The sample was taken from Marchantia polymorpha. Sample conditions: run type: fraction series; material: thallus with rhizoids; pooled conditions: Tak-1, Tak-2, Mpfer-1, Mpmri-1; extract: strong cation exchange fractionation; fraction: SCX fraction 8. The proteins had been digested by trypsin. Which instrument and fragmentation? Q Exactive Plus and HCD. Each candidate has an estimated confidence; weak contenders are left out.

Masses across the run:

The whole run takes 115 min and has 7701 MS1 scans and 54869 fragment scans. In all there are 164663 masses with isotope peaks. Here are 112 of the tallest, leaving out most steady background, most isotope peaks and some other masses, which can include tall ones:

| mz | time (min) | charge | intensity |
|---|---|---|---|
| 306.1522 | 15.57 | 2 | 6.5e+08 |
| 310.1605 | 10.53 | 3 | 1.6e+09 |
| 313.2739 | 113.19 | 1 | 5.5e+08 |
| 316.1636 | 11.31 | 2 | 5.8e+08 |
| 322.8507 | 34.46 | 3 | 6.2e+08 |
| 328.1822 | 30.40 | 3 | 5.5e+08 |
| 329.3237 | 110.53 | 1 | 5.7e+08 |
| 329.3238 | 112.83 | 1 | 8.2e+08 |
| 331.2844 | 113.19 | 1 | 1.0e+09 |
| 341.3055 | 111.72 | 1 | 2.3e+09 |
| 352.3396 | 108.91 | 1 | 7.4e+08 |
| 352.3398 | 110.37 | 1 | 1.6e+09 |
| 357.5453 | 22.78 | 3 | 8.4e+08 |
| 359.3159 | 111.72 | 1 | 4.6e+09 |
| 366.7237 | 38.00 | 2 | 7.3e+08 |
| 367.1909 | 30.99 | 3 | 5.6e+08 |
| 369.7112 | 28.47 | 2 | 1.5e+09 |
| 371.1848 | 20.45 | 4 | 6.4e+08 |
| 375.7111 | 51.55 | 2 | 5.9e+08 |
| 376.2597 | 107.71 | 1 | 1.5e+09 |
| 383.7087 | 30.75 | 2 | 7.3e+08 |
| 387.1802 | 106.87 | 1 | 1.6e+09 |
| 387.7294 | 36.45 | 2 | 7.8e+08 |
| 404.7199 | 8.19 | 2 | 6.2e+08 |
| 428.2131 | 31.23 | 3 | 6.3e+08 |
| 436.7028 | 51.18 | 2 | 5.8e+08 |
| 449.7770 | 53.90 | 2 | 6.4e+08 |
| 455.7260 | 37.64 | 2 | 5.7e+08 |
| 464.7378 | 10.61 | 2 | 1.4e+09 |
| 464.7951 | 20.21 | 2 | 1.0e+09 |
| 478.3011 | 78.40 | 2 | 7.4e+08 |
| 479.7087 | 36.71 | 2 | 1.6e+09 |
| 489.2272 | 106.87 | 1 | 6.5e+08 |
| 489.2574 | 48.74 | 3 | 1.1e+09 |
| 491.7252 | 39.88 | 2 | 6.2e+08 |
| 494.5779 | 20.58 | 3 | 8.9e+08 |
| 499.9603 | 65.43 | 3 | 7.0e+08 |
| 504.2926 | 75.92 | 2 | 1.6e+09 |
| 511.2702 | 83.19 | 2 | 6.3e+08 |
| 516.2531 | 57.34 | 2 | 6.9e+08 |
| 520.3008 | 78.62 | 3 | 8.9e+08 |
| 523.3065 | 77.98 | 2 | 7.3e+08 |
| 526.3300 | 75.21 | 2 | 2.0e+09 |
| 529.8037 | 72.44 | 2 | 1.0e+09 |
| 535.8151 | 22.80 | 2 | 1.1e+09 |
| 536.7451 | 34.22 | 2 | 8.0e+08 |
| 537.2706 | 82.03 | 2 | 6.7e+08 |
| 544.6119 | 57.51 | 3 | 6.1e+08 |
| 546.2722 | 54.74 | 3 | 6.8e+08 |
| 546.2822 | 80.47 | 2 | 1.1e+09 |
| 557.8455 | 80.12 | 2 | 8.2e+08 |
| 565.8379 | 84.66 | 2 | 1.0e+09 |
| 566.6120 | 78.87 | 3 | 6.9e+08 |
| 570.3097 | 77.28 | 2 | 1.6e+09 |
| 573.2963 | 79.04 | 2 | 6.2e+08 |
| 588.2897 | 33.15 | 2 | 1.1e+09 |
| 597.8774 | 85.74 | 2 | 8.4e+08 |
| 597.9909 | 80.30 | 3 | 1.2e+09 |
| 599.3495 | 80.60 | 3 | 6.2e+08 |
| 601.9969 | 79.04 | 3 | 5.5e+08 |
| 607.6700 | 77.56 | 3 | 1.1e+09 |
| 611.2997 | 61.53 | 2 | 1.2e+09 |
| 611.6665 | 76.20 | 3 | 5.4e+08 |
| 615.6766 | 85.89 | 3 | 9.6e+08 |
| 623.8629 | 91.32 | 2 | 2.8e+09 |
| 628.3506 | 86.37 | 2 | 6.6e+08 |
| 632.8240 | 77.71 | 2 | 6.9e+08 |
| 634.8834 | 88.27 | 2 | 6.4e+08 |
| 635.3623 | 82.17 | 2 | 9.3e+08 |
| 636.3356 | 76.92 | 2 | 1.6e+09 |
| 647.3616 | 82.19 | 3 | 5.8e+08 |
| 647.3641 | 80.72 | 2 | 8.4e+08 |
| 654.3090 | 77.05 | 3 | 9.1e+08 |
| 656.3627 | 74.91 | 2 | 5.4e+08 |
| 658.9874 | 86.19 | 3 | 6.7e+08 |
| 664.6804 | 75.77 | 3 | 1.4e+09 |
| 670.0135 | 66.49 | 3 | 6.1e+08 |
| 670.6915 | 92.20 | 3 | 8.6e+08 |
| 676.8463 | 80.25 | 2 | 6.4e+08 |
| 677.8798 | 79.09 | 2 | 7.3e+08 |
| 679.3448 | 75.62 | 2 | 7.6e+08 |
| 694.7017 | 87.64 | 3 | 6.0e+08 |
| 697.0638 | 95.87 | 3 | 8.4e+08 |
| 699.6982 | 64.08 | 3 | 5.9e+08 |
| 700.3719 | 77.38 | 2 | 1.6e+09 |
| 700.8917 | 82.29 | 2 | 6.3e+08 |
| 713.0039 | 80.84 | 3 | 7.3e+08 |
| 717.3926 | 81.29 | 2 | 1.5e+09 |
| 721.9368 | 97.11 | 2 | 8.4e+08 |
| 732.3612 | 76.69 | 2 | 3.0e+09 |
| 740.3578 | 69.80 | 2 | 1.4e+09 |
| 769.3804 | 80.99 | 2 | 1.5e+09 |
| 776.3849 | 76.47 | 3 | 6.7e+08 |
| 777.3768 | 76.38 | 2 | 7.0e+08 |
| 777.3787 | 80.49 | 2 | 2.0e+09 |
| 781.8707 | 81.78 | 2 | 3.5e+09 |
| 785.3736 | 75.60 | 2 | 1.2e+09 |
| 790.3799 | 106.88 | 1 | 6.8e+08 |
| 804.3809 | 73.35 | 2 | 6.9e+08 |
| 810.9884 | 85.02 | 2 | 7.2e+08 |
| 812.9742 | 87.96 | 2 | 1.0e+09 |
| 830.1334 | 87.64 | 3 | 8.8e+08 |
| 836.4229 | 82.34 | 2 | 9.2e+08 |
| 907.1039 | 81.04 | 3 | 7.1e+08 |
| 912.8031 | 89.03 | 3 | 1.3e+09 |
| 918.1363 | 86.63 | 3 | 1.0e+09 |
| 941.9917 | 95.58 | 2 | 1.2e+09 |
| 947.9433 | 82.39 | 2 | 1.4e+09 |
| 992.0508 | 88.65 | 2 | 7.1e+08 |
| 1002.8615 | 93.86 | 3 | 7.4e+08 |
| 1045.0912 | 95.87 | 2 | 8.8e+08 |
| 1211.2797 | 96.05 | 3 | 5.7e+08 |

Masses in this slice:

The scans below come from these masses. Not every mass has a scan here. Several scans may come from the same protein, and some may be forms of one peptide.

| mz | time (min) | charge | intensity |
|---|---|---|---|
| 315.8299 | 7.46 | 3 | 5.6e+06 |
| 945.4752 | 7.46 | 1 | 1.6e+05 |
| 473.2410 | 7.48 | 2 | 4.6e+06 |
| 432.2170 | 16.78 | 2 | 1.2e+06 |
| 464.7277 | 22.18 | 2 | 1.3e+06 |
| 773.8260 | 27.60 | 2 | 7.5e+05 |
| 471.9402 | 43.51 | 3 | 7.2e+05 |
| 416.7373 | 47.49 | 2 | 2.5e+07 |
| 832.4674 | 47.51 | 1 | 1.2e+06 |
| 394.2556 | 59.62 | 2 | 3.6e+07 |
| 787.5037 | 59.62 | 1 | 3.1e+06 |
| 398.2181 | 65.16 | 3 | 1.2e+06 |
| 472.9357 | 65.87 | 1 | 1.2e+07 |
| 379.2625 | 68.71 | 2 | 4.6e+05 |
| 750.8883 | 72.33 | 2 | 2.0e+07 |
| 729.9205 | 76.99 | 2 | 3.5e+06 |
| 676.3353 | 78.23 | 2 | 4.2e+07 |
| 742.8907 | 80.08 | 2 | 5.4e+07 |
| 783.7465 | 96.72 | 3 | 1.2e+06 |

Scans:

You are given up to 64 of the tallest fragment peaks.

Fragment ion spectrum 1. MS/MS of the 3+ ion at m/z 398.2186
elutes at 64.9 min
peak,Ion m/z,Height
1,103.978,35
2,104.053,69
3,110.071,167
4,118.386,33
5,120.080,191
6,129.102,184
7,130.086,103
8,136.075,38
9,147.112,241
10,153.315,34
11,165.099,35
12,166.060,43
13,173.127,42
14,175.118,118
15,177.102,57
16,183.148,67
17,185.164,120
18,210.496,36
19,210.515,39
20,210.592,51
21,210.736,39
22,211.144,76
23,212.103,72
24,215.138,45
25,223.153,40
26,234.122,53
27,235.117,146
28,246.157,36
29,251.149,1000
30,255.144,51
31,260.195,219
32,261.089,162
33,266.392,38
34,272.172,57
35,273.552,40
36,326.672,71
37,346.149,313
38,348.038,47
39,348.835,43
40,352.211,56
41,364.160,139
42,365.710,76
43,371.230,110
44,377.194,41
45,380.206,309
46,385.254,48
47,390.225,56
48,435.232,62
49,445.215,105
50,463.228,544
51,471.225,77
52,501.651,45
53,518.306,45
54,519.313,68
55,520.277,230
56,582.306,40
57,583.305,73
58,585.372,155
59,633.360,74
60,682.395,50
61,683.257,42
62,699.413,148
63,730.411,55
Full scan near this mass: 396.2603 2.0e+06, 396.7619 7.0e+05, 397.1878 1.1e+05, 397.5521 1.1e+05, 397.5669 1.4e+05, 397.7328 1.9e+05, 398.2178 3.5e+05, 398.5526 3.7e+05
Matched peaks:
- 147.112: y1
- 260.195: y2
- 520.277: y4
- 633.360: y5
- 730.411: y6
- 365.710: y6++
- 235.117: b2
- 364.160: b3
- 463.228: b4
- 129.102: y1-H2O
- 130.086: y1-NH3
- 371.230: y3-H2O
- 346.149: b3-H2O
- 445.215: b4-H2O
- 435.232: a4
- 471.225: int PLME
- 104.053: imm M
- 110.071: imm H
Putative peptide: HPEVPLMEIK
Match confidence: 0.99

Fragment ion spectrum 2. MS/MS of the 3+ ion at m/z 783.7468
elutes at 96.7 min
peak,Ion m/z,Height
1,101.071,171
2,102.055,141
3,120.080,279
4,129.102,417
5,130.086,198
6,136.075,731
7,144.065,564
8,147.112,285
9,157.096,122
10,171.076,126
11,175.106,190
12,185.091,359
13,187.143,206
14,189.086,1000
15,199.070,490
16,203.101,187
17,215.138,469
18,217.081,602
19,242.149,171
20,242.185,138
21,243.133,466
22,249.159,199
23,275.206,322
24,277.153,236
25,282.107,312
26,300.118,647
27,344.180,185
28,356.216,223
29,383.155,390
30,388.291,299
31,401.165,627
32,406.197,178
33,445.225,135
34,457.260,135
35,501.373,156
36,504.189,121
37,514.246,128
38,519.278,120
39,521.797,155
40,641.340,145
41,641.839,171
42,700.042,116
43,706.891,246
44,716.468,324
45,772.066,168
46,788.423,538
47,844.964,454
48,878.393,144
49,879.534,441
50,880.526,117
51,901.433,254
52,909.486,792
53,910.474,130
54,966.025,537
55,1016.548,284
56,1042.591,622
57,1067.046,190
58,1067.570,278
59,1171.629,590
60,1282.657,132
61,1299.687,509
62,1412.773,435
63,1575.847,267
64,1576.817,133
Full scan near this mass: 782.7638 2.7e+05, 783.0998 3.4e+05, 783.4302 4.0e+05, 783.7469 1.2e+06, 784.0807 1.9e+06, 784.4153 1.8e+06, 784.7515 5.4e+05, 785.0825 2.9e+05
Matched peaks:
- 147.112: y1
- 275.206: y2
- 388.291: y3
- 501.373: y4
- 716.468: y6
- 879.534: y7
- 1042.591: y8
- 521.797: y8++
- 1171.629: y9
- 1299.687: y10
- 1412.773: y11
- 706.891: y11++
- 1575.847: y12
- 788.423: y12++
- 844.964: y13++
- 909.486: y14++
- 966.025: y15++
- 1016.548: y16++
- 217.081: b2
- 129.102: y1-H2O
- 130.086: y1-NH3
- 1282.657: y10-NH3
- 641.340: y10-H2O++
- 641.839: y10-NH3++
- 199.070: b2-H2O
- 300.118: b3-H2O
- 401.165: b4-H2O
- 514.246: b5-H2O
- 189.086: a2
- 175.106: int TT-CO
- 185.091: int TT-H2O
- 187.143: int TL-CO
- 203.101: int TT
- 215.138: int TL
- 242.149: int LQ
- 242.185: int LK
- 243.133: int LE
- 249.159: int LY-CO
- 277.153: int LY
- 344.180: int TLE
- 356.216: int LEL
- 406.197: int ELY
- 445.225: int TTLE
- 457.260: int TLEL
- 519.278: int LELY
- 101.071: imm Q
- 102.055: imm E
- 136.075: imm Y
Putative peptide: DTTTLELYLQEYYSQILKK
Match confidence: 0.99

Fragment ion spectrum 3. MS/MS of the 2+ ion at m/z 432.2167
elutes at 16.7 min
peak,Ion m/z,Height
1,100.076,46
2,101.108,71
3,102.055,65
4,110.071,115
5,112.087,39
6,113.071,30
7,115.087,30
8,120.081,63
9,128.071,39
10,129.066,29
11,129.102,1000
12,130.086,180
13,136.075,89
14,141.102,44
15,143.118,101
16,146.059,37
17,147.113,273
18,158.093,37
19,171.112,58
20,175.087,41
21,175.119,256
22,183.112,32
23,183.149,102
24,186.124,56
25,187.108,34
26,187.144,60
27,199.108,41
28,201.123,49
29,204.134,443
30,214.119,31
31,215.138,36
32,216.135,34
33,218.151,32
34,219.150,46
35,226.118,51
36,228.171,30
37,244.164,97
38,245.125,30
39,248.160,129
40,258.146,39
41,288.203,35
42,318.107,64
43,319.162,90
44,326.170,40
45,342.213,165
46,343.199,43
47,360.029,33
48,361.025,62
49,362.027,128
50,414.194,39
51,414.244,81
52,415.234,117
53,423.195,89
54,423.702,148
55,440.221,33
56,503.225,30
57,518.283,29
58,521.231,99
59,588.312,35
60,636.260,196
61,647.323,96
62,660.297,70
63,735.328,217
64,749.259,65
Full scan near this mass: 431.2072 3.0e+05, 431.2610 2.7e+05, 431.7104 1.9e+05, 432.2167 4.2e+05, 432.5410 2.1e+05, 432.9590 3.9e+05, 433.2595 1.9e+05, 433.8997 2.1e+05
Matched peaks:
- 147.113: y1
- 204.134: y2
- 319.162: y3
- 521.231: y4
- 636.260: y5
- 735.328: y6
- 228.171: b2
- 343.199: b3
- 660.297: b5
- 129.102: y1-H2O
- 130.086: y1-NH3
- 186.124: y2-H2O
- 187.108: y2-NH3
- 503.225: y4-H2O
- 326.170: b3-NH3
- 101.108: a1
- 423.702: p-NH3++
Putative peptide: KVDW[+15.9949]DGK
Match confidence: 0.90

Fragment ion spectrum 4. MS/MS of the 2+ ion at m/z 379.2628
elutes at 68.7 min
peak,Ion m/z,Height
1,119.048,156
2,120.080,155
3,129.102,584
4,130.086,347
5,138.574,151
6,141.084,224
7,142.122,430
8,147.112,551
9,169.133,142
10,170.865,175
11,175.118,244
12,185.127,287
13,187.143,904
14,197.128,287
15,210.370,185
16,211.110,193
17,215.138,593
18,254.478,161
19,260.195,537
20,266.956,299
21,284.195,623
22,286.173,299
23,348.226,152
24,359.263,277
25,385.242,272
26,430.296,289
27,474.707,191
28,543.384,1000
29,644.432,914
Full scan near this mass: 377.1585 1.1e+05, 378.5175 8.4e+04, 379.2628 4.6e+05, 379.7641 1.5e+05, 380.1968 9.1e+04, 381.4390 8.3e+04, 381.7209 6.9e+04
Matched peaks:
- 147.112: y1
- 260.195: y2
- 359.263: y3
- 430.296: y4
- 543.384: y5
- 644.432: y6
- 215.138: b2
- 129.102: y1-H2O
- 130.086: y1-NH3
- 197.128: b2-H2O
- 187.143: a2
- 185.127: int LA
- 284.195: int LAV
- 286.173: int TLA
- 385.242: int TLAV
Putative peptide: LTLAVLK
Match confidence: 0.98

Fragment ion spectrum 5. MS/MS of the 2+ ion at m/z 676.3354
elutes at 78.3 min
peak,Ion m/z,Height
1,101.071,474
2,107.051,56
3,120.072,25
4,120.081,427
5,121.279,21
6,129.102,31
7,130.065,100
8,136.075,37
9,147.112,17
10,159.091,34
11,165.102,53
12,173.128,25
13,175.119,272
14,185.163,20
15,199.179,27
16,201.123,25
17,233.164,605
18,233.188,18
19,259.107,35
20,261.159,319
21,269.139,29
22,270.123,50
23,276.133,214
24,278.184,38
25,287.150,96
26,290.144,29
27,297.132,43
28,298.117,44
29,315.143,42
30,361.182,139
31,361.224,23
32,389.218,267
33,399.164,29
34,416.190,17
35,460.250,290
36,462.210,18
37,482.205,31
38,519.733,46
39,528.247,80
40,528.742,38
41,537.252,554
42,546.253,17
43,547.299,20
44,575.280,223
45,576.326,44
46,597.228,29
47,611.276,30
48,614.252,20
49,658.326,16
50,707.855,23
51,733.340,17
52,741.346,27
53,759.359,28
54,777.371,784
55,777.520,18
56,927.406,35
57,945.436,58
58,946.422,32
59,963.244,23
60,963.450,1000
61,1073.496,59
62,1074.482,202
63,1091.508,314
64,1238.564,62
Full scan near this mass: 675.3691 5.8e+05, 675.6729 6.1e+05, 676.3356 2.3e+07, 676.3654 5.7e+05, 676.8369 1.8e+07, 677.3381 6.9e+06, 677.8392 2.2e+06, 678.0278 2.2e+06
Matched peaks:
- 175.119: y1
- 290.144: y2
- 361.182: y3
- 460.250: y4
- 575.280: y5
- 777.371: y7
- 963.450: y8
- 1091.508: y9
- 546.253: y9++
- 261.159: b2
- 389.218: b3
- 759.359: y7-H2O
- 945.436: y8-H2O
- 946.422: y8-NH3
- 1073.496: y9-H2O
- 1074.482: y9-NH3
- 537.252: y9-H2O++
- 611.276: y10-NH3++
- 233.164: a2
- 361.224: a3
- 276.133: int FQ
- 287.150: int QW-CO
- 315.143: int QW
- 416.190: int QWT
- 462.210: int FQW
- 101.071: imm Q
- 120.081: imm F
- 159.091: imm W
Putative peptide: LFQWTTDVADR
Match confidence: 0.99

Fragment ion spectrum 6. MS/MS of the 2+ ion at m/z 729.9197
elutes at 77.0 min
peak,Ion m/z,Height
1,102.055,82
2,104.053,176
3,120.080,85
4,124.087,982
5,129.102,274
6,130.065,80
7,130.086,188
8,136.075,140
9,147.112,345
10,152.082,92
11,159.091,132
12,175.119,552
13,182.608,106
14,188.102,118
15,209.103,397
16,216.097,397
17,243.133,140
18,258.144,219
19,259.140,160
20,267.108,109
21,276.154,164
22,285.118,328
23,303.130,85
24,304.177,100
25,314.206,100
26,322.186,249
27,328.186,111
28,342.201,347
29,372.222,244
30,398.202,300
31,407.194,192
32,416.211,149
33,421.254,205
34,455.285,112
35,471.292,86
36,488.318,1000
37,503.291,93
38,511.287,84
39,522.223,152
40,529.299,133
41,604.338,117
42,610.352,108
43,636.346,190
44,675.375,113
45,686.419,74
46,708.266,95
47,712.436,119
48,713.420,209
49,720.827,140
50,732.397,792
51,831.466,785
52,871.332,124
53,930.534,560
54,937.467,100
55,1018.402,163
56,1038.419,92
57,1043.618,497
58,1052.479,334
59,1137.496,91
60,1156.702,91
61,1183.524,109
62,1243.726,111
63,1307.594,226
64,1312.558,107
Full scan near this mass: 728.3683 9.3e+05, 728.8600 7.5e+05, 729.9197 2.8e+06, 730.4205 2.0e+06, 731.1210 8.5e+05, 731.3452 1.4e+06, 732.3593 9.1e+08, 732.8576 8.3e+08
Matched peaks:
- 175.119: y1
- 503.291: y5
- 604.338: y6
- 675.375: y7
- 732.397: y8
- 831.466: y9
- 930.534: y10
- 1043.618: y11
- 1156.702: y12
- 1243.726: y13
- 216.097: b2
- 303.130: b3
- 416.211: b4
- 529.299: b5
- 285.118: b3-H2O
- 398.202: b4-H2O
- 511.287: b5-H2O
- 610.352: b6-H2O
- 188.102: a2
- 314.206: int SIL
Putative peptide: NTSILVVGATGTLGR
Match confidence: 0.99

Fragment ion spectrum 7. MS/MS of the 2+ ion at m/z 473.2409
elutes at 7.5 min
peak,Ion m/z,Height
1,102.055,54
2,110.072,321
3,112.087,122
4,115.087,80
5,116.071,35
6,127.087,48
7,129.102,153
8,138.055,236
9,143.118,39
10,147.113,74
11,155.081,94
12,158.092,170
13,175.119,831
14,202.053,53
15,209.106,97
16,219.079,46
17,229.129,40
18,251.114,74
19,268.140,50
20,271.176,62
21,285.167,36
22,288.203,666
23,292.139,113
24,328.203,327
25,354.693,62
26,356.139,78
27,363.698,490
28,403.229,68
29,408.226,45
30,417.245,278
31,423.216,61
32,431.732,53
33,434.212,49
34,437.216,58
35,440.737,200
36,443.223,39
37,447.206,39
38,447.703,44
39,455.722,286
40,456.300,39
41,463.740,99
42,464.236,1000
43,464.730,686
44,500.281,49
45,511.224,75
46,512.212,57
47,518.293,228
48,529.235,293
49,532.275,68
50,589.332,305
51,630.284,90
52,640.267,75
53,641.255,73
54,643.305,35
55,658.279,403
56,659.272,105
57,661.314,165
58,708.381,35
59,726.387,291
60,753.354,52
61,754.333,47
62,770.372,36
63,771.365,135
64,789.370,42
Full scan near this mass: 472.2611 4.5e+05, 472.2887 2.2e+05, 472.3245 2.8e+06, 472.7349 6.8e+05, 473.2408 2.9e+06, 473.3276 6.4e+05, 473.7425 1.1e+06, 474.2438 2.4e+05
Matched peaks:
- 175.119: y1
- 288.203: y2
- 417.245: y3
- 532.275: y4
- 661.314: y5
- 285.167: b2
- 529.235: b4
- 658.279: b5
- 771.365: b6
- 158.092: y1-NH3
- 271.176: y2-NH3
- 643.305: y5-H2O
- 268.140: b2-NH3
- 511.224: b4-H2O
- 512.212: b4-NH3
- 640.267: b5-H2O
- 641.255: b5-NH3
- 753.354: b6-H2O
- 754.333: b6-NH3
- 630.284: a5
- 464.236: p-H2O++
- 464.730: p-NH3++
- 102.055: imm E
- 112.087: imm R-NH3
Putative peptide: QREDELR
Match confidence: 0.99

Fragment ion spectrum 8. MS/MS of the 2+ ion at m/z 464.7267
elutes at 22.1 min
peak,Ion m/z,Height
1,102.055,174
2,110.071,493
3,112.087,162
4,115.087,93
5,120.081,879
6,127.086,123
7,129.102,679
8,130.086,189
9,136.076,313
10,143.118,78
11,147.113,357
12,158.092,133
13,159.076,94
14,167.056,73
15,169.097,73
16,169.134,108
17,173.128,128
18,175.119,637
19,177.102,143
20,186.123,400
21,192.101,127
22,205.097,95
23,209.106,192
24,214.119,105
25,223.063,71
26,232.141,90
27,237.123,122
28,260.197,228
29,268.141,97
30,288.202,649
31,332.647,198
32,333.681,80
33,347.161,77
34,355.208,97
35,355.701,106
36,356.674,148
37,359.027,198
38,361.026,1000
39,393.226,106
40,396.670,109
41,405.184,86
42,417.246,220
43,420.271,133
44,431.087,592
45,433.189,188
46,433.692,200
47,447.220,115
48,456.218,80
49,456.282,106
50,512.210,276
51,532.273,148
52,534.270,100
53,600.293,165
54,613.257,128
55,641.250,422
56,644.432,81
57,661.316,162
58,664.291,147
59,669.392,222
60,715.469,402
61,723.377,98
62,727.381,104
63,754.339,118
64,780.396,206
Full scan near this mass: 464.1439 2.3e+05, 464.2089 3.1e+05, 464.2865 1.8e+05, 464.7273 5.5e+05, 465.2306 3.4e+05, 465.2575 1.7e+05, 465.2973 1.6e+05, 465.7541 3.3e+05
Compared with scan 7, the neutral mass is about 17.03 Da lighter. Shared peaks include scan 7's y1, y2, y3, y4 and y5. Shifted by that mass: scan 7's b2 to 268.141, b4 to 512.210, b5 to 641.250, b6 to 754.339.
Matched peaks:
- 175.119: y1
- 288.202: y2
- 417.246: y3
- 532.273: y4
- 661.316: y5
- 268.141: b2
- 512.210: b4
- 641.250: b5
- 754.339: b6
- 158.092: y1-NH3
- 613.257: a5
- 456.218: p-NH3++
- 102.055: imm E
- 112.087: imm R-NH3
Putative peptide: [-17.0265]-QREDELR
Match confidence: 0.99

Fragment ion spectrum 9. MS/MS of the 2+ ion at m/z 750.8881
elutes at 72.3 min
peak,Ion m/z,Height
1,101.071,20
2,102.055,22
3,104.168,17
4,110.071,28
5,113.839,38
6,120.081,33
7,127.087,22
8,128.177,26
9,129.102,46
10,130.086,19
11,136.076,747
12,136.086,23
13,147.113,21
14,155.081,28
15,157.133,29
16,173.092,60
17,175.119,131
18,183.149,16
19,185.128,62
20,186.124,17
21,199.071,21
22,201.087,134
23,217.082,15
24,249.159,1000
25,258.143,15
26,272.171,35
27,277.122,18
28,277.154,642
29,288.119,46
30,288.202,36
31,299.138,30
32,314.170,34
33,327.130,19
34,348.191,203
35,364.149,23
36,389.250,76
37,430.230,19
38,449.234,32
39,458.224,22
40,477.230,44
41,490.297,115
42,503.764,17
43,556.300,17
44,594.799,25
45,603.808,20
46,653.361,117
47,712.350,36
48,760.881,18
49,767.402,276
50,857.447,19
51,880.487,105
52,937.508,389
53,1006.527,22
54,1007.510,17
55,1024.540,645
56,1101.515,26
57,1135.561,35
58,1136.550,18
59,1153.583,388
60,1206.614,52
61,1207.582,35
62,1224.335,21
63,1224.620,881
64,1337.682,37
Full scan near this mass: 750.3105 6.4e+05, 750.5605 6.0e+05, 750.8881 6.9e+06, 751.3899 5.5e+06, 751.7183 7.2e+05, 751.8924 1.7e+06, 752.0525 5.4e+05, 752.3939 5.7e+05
Matched peaks:
- 175.119: y1
- 288.202: y2
- 389.250: y3
- 490.297: y4
- 653.361: y5
- 767.402: y6
- 880.487: y7
- 937.508: y8
- 1024.540: y9
- 1153.583: y10
- 1224.620: y11
- 277.154: b2
- 348.191: b3
- 477.230: b4
- 1006.527: y9-H2O
- 1007.510: y9-NH3
- 503.764: y9-H2O++
- 1135.561: y10-H2O
- 1136.550: y10-NH3
- 1206.614: y11-H2O
- 1207.582: y11-NH3
- 603.808: y11-H2O++
- 249.159: a2
- 157.133: int LA-CO
- 173.092: int AE-CO
- 185.128: int LA
- 199.071: int ES-H2O
- 201.087: int AE
- 217.082: int ES
- 258.143: int SGL
- 288.119: int AES
- 314.170: int LAE
- 102.055: imm E
- 136.076: imm Y
Putative peptide: YLAESGLNYTTIR
Match confidence: 0.99

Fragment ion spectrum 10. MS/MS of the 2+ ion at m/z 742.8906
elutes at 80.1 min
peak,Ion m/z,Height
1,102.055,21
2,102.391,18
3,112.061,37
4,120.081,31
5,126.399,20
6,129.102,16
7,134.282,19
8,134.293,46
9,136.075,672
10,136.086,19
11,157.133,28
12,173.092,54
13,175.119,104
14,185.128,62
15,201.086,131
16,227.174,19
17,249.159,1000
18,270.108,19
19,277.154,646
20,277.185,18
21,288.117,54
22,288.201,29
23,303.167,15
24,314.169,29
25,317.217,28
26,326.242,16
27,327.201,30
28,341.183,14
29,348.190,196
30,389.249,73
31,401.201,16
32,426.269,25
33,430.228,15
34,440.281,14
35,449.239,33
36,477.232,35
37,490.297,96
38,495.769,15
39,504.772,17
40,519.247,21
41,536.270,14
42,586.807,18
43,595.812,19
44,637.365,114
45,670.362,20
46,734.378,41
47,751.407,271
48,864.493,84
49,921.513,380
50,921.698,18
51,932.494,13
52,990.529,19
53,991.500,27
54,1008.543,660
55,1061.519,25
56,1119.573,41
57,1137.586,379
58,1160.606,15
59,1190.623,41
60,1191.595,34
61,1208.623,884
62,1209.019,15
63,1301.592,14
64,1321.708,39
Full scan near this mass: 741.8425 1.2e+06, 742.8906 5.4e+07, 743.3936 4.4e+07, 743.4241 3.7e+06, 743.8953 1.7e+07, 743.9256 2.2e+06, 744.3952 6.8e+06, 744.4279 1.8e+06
Matched peaks:
- 175.119: y1
- 288.201: y2
- 389.249: y3
- 490.297: y4
- 637.365: y5
- 751.407: y6
- 864.493: y7
- 921.513: y8
- 1008.543: y9
- 504.772: y9++
- 1137.586: y10
- 1208.623: y11
- 1321.708: y12
- 277.154: b2
- 348.190: b3
- 477.232: b4
- 990.529: y9-H2O
- 495.769: y9-H2O++
- 1119.573: y10-H2O
- 1190.623: y11-H2O
- 1191.595: y11-NH3
- 595.812: y11-H2O++
- 249.159: a2
- 449.239: a4
- 157.133: int LA-CO
- 173.092: int AE-CO
- 185.128: int LA
- 201.086: int AE
- 270.108: int AES-H2O
- 288.117: int AES
- 314.169: int LAE
- 401.201: int LAES
- 102.055: imm E
- 120.081: imm F
- 136.075: imm Y
Putative peptide: YLAESGLNFTTIR
Match confidence: 0.99

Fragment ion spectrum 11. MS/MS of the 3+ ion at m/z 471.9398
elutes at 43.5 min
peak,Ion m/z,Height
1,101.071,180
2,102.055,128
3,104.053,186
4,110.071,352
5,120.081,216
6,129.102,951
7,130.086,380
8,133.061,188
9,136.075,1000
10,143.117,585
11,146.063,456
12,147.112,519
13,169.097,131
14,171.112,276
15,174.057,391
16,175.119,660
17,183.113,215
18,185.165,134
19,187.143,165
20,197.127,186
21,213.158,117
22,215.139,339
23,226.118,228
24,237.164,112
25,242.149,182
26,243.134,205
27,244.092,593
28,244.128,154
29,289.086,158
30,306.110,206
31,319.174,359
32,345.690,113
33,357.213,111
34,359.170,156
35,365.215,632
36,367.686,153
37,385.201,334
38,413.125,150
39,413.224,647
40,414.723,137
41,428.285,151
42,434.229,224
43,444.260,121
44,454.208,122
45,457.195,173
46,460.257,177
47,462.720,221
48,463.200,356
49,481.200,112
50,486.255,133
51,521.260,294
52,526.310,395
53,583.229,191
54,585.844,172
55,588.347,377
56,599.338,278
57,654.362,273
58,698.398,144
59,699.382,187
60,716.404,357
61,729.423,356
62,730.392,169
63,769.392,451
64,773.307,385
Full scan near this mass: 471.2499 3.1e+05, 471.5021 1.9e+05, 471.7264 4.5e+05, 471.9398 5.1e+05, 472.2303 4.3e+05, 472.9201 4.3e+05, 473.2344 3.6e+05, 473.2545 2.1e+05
Matched peaks:
- 147.112: y1
- 237.164: y4++
- 588.347: y5
- 716.404: y6
- 585.844: y10++
- 244.128: b2
- 357.213: b3
- 486.255: b4
- 599.338: b5
- 698.398: b6
- 129.102: y1-H2O
- 130.086: y1-NH3
- 699.382: y6-NH3
- 226.118: b2-H2O
- 101.071: imm Q
- 102.055: imm E
Putative peptide: DKIEIVQDGIRK
Match confidence: 0.99

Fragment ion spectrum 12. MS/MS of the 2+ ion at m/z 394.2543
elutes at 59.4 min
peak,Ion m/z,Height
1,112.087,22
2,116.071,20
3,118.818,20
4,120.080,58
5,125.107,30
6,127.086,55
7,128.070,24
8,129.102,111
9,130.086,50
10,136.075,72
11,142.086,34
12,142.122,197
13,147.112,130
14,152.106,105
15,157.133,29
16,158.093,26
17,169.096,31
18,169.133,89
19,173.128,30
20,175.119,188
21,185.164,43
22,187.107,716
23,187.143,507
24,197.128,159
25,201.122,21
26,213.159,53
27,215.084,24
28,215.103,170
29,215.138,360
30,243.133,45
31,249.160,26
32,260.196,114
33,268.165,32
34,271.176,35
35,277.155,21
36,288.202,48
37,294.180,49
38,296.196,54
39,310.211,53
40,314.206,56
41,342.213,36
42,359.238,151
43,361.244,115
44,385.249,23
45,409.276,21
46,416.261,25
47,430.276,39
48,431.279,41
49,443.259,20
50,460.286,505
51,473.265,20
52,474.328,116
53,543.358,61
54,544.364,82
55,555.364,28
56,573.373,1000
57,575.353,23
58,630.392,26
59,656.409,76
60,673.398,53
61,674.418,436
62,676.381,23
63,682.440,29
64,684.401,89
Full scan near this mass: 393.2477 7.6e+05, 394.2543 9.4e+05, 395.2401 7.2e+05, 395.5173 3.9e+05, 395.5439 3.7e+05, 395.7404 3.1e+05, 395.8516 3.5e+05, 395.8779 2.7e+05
Matched peaks:
- 175.119: y1
- 288.202: y2
- 359.238: y3
- 460.286: y4
- 573.373: y5
- 674.418: y6
- 215.138: b2
- 158.093: y1-NH3
- 271.176: y2-NH3
- 342.213: y3-NH3
- 443.259: y4-NH3
- 555.364: y5-H2O
- 656.409: y6-H2O
- 197.128: b2-H2O
- 310.211: b3-H2O
- 187.143: a2
- 385.249: p-H2O++
- 112.087: imm R-NH3
Putative peptide: LTLTALR
Match confidence: 0.85
Other contenders: ITLTALR 0.10
Leucine and isoleucine cannot be told apart here.

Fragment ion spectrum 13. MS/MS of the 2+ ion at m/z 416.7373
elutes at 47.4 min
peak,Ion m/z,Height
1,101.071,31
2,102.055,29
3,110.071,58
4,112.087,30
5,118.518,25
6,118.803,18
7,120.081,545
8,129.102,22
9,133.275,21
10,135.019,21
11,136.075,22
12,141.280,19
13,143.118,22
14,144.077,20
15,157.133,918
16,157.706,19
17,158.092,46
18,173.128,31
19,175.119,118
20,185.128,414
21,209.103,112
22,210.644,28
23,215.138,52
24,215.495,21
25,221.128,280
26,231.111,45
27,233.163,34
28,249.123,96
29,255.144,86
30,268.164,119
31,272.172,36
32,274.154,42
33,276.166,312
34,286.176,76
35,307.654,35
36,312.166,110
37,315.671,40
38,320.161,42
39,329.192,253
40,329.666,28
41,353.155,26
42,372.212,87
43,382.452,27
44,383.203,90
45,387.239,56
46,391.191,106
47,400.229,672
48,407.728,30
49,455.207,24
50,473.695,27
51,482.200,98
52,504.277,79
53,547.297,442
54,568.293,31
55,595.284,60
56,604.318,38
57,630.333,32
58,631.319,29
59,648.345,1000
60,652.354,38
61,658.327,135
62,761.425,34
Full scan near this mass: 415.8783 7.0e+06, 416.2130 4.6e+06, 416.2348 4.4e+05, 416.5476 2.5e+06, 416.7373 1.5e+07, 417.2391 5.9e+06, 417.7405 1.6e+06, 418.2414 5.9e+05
Matched peaks:
- 175.119: y1
- 272.172: y2
- 329.192: y3
- 400.229: y4
- 547.297: y5
- 274.154: y5++
- 648.345: y6
- 761.425: y7
- 185.128: b2
- 286.176: b3
- 504.277: b5
- 158.092: y1-NH3
- 255.144: y2-NH3
- 312.166: y3-NH3
- 383.203: y4-NH3
- 630.333: y6-H2O
- 631.319: y6-NH3
- 315.671: y6-H2O++
- 372.212: y7-H2O++
- 268.164: b3-H2O
- 157.133: a2
- 407.728: p-H2O++
- 215.138: int LT
- 221.128: int TF-CO
- 231.111: int TF-H2O
- 249.123: int TF
- 320.161: int TFA
- 112.087: imm R-NH3
- 120.081: imm F
Putative peptide: ALTFAGPR
Match confidence: 0.99
Likely also present: AHSGEIFLDTR (3+), giving b2 209.103, y2 276.166, b4 353.155, y3 391.191, b5 482.200, b6 595.284

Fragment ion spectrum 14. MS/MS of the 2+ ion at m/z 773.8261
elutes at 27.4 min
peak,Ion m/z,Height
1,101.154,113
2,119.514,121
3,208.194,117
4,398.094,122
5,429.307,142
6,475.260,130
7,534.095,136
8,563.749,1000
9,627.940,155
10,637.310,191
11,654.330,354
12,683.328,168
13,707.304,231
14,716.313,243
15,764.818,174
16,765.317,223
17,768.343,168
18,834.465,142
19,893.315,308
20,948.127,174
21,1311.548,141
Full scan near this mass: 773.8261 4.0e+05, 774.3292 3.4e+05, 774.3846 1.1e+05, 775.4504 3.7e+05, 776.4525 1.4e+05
Matched peaks:
- 893.315: y8
- 654.330: b5
- 563.749: b9++
- 707.304: b12++
- 637.310: b5-NH3
- 768.343: b6-NH3
- 764.818: p-H2O++
- 765.317: p-NH3++
Putative peptide: RRPEDMPEDASED
Match confidence: 0.80

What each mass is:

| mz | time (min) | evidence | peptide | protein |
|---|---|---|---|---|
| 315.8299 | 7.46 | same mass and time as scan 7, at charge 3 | QREDELR | Secretory carrier-associated membrane protein (A0A176W508) |
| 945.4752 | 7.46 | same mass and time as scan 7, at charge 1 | QREDELR | Secretory carrier-associated membrane protein (A0A176W508) |
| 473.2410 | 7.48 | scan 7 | QREDELR | Secretory carrier-associated membrane protein (A0A176W508) |
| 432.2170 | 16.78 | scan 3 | KVDW[+15.9949]DGK | NmrA-like domain-containing protein (A0A176WK64) |
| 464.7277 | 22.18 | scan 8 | [-17.0265]-QREDELR | Secretory carrier-associated membrane protein (A0A176W508) |
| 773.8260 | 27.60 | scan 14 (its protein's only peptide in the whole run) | RRPEDMPEDASED (uncertain) | UspA domain-containing protein (A0A176VFB6), if the peptide is right (rests on one peptide) |
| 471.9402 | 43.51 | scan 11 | DKIEIVQDGIRK | Homeobox domain-containing protein (A0AAF6AQV8) |
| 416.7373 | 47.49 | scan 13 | ALTFAGPR | NmrA-like domain-containing protein (A0A176WK64) |
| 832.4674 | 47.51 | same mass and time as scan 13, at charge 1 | ALTFAGPR | NmrA-like domain-containing protein (A0A176WK64) |
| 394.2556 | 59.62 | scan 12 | LTLTALR | NmrA-like domain-containing protein (A0A176WK64) |
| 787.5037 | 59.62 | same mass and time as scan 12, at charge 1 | LTLTALR | NmrA-like domain-containing protein (A0A176WK64) |
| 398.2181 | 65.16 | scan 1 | HPEVPLMEIK | NmrA-like domain-containing protein (A0A176WK64) |
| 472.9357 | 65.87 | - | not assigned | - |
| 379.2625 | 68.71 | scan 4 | LTLAVLK | Homeobox domain-containing protein (A0AAF6AQV8) |
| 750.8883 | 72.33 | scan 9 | YLAESGLNYTTIR | NmrA-like domain-containing protein (A0A176WK64) |
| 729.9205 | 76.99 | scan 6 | NTSILVVGATGTLGR | NmrA-like domain-containing protein (A0A176WK64) |
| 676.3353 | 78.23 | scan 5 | LFQWTTDVADR | NmrA-like domain-containing protein (A0A176WK64) |
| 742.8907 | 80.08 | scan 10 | YLAESGLNFTTIR | a variant or close relative of NmrA-like domain-containing protein (A0A176WK64) |
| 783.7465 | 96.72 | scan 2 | DTTTLELYLQEYYSQILKK | NmrA-like domain-containing protein (A0A176WK64) |

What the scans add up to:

- Scans 1, 2, 3, 5, 6, 9, 10, 12 and 13: 9 peptides of NmrA-like domain-containing protein (AXG93_2139s1110, A0A176WK64) or of its close relatives.
- Scans 4 and 11: 2 peptides of Homeobox domain-containing protein (Mp_1g16560, A0AAF6AQV8). These scans cover residues 256-262 and 1043-1054 of its 1054 residues.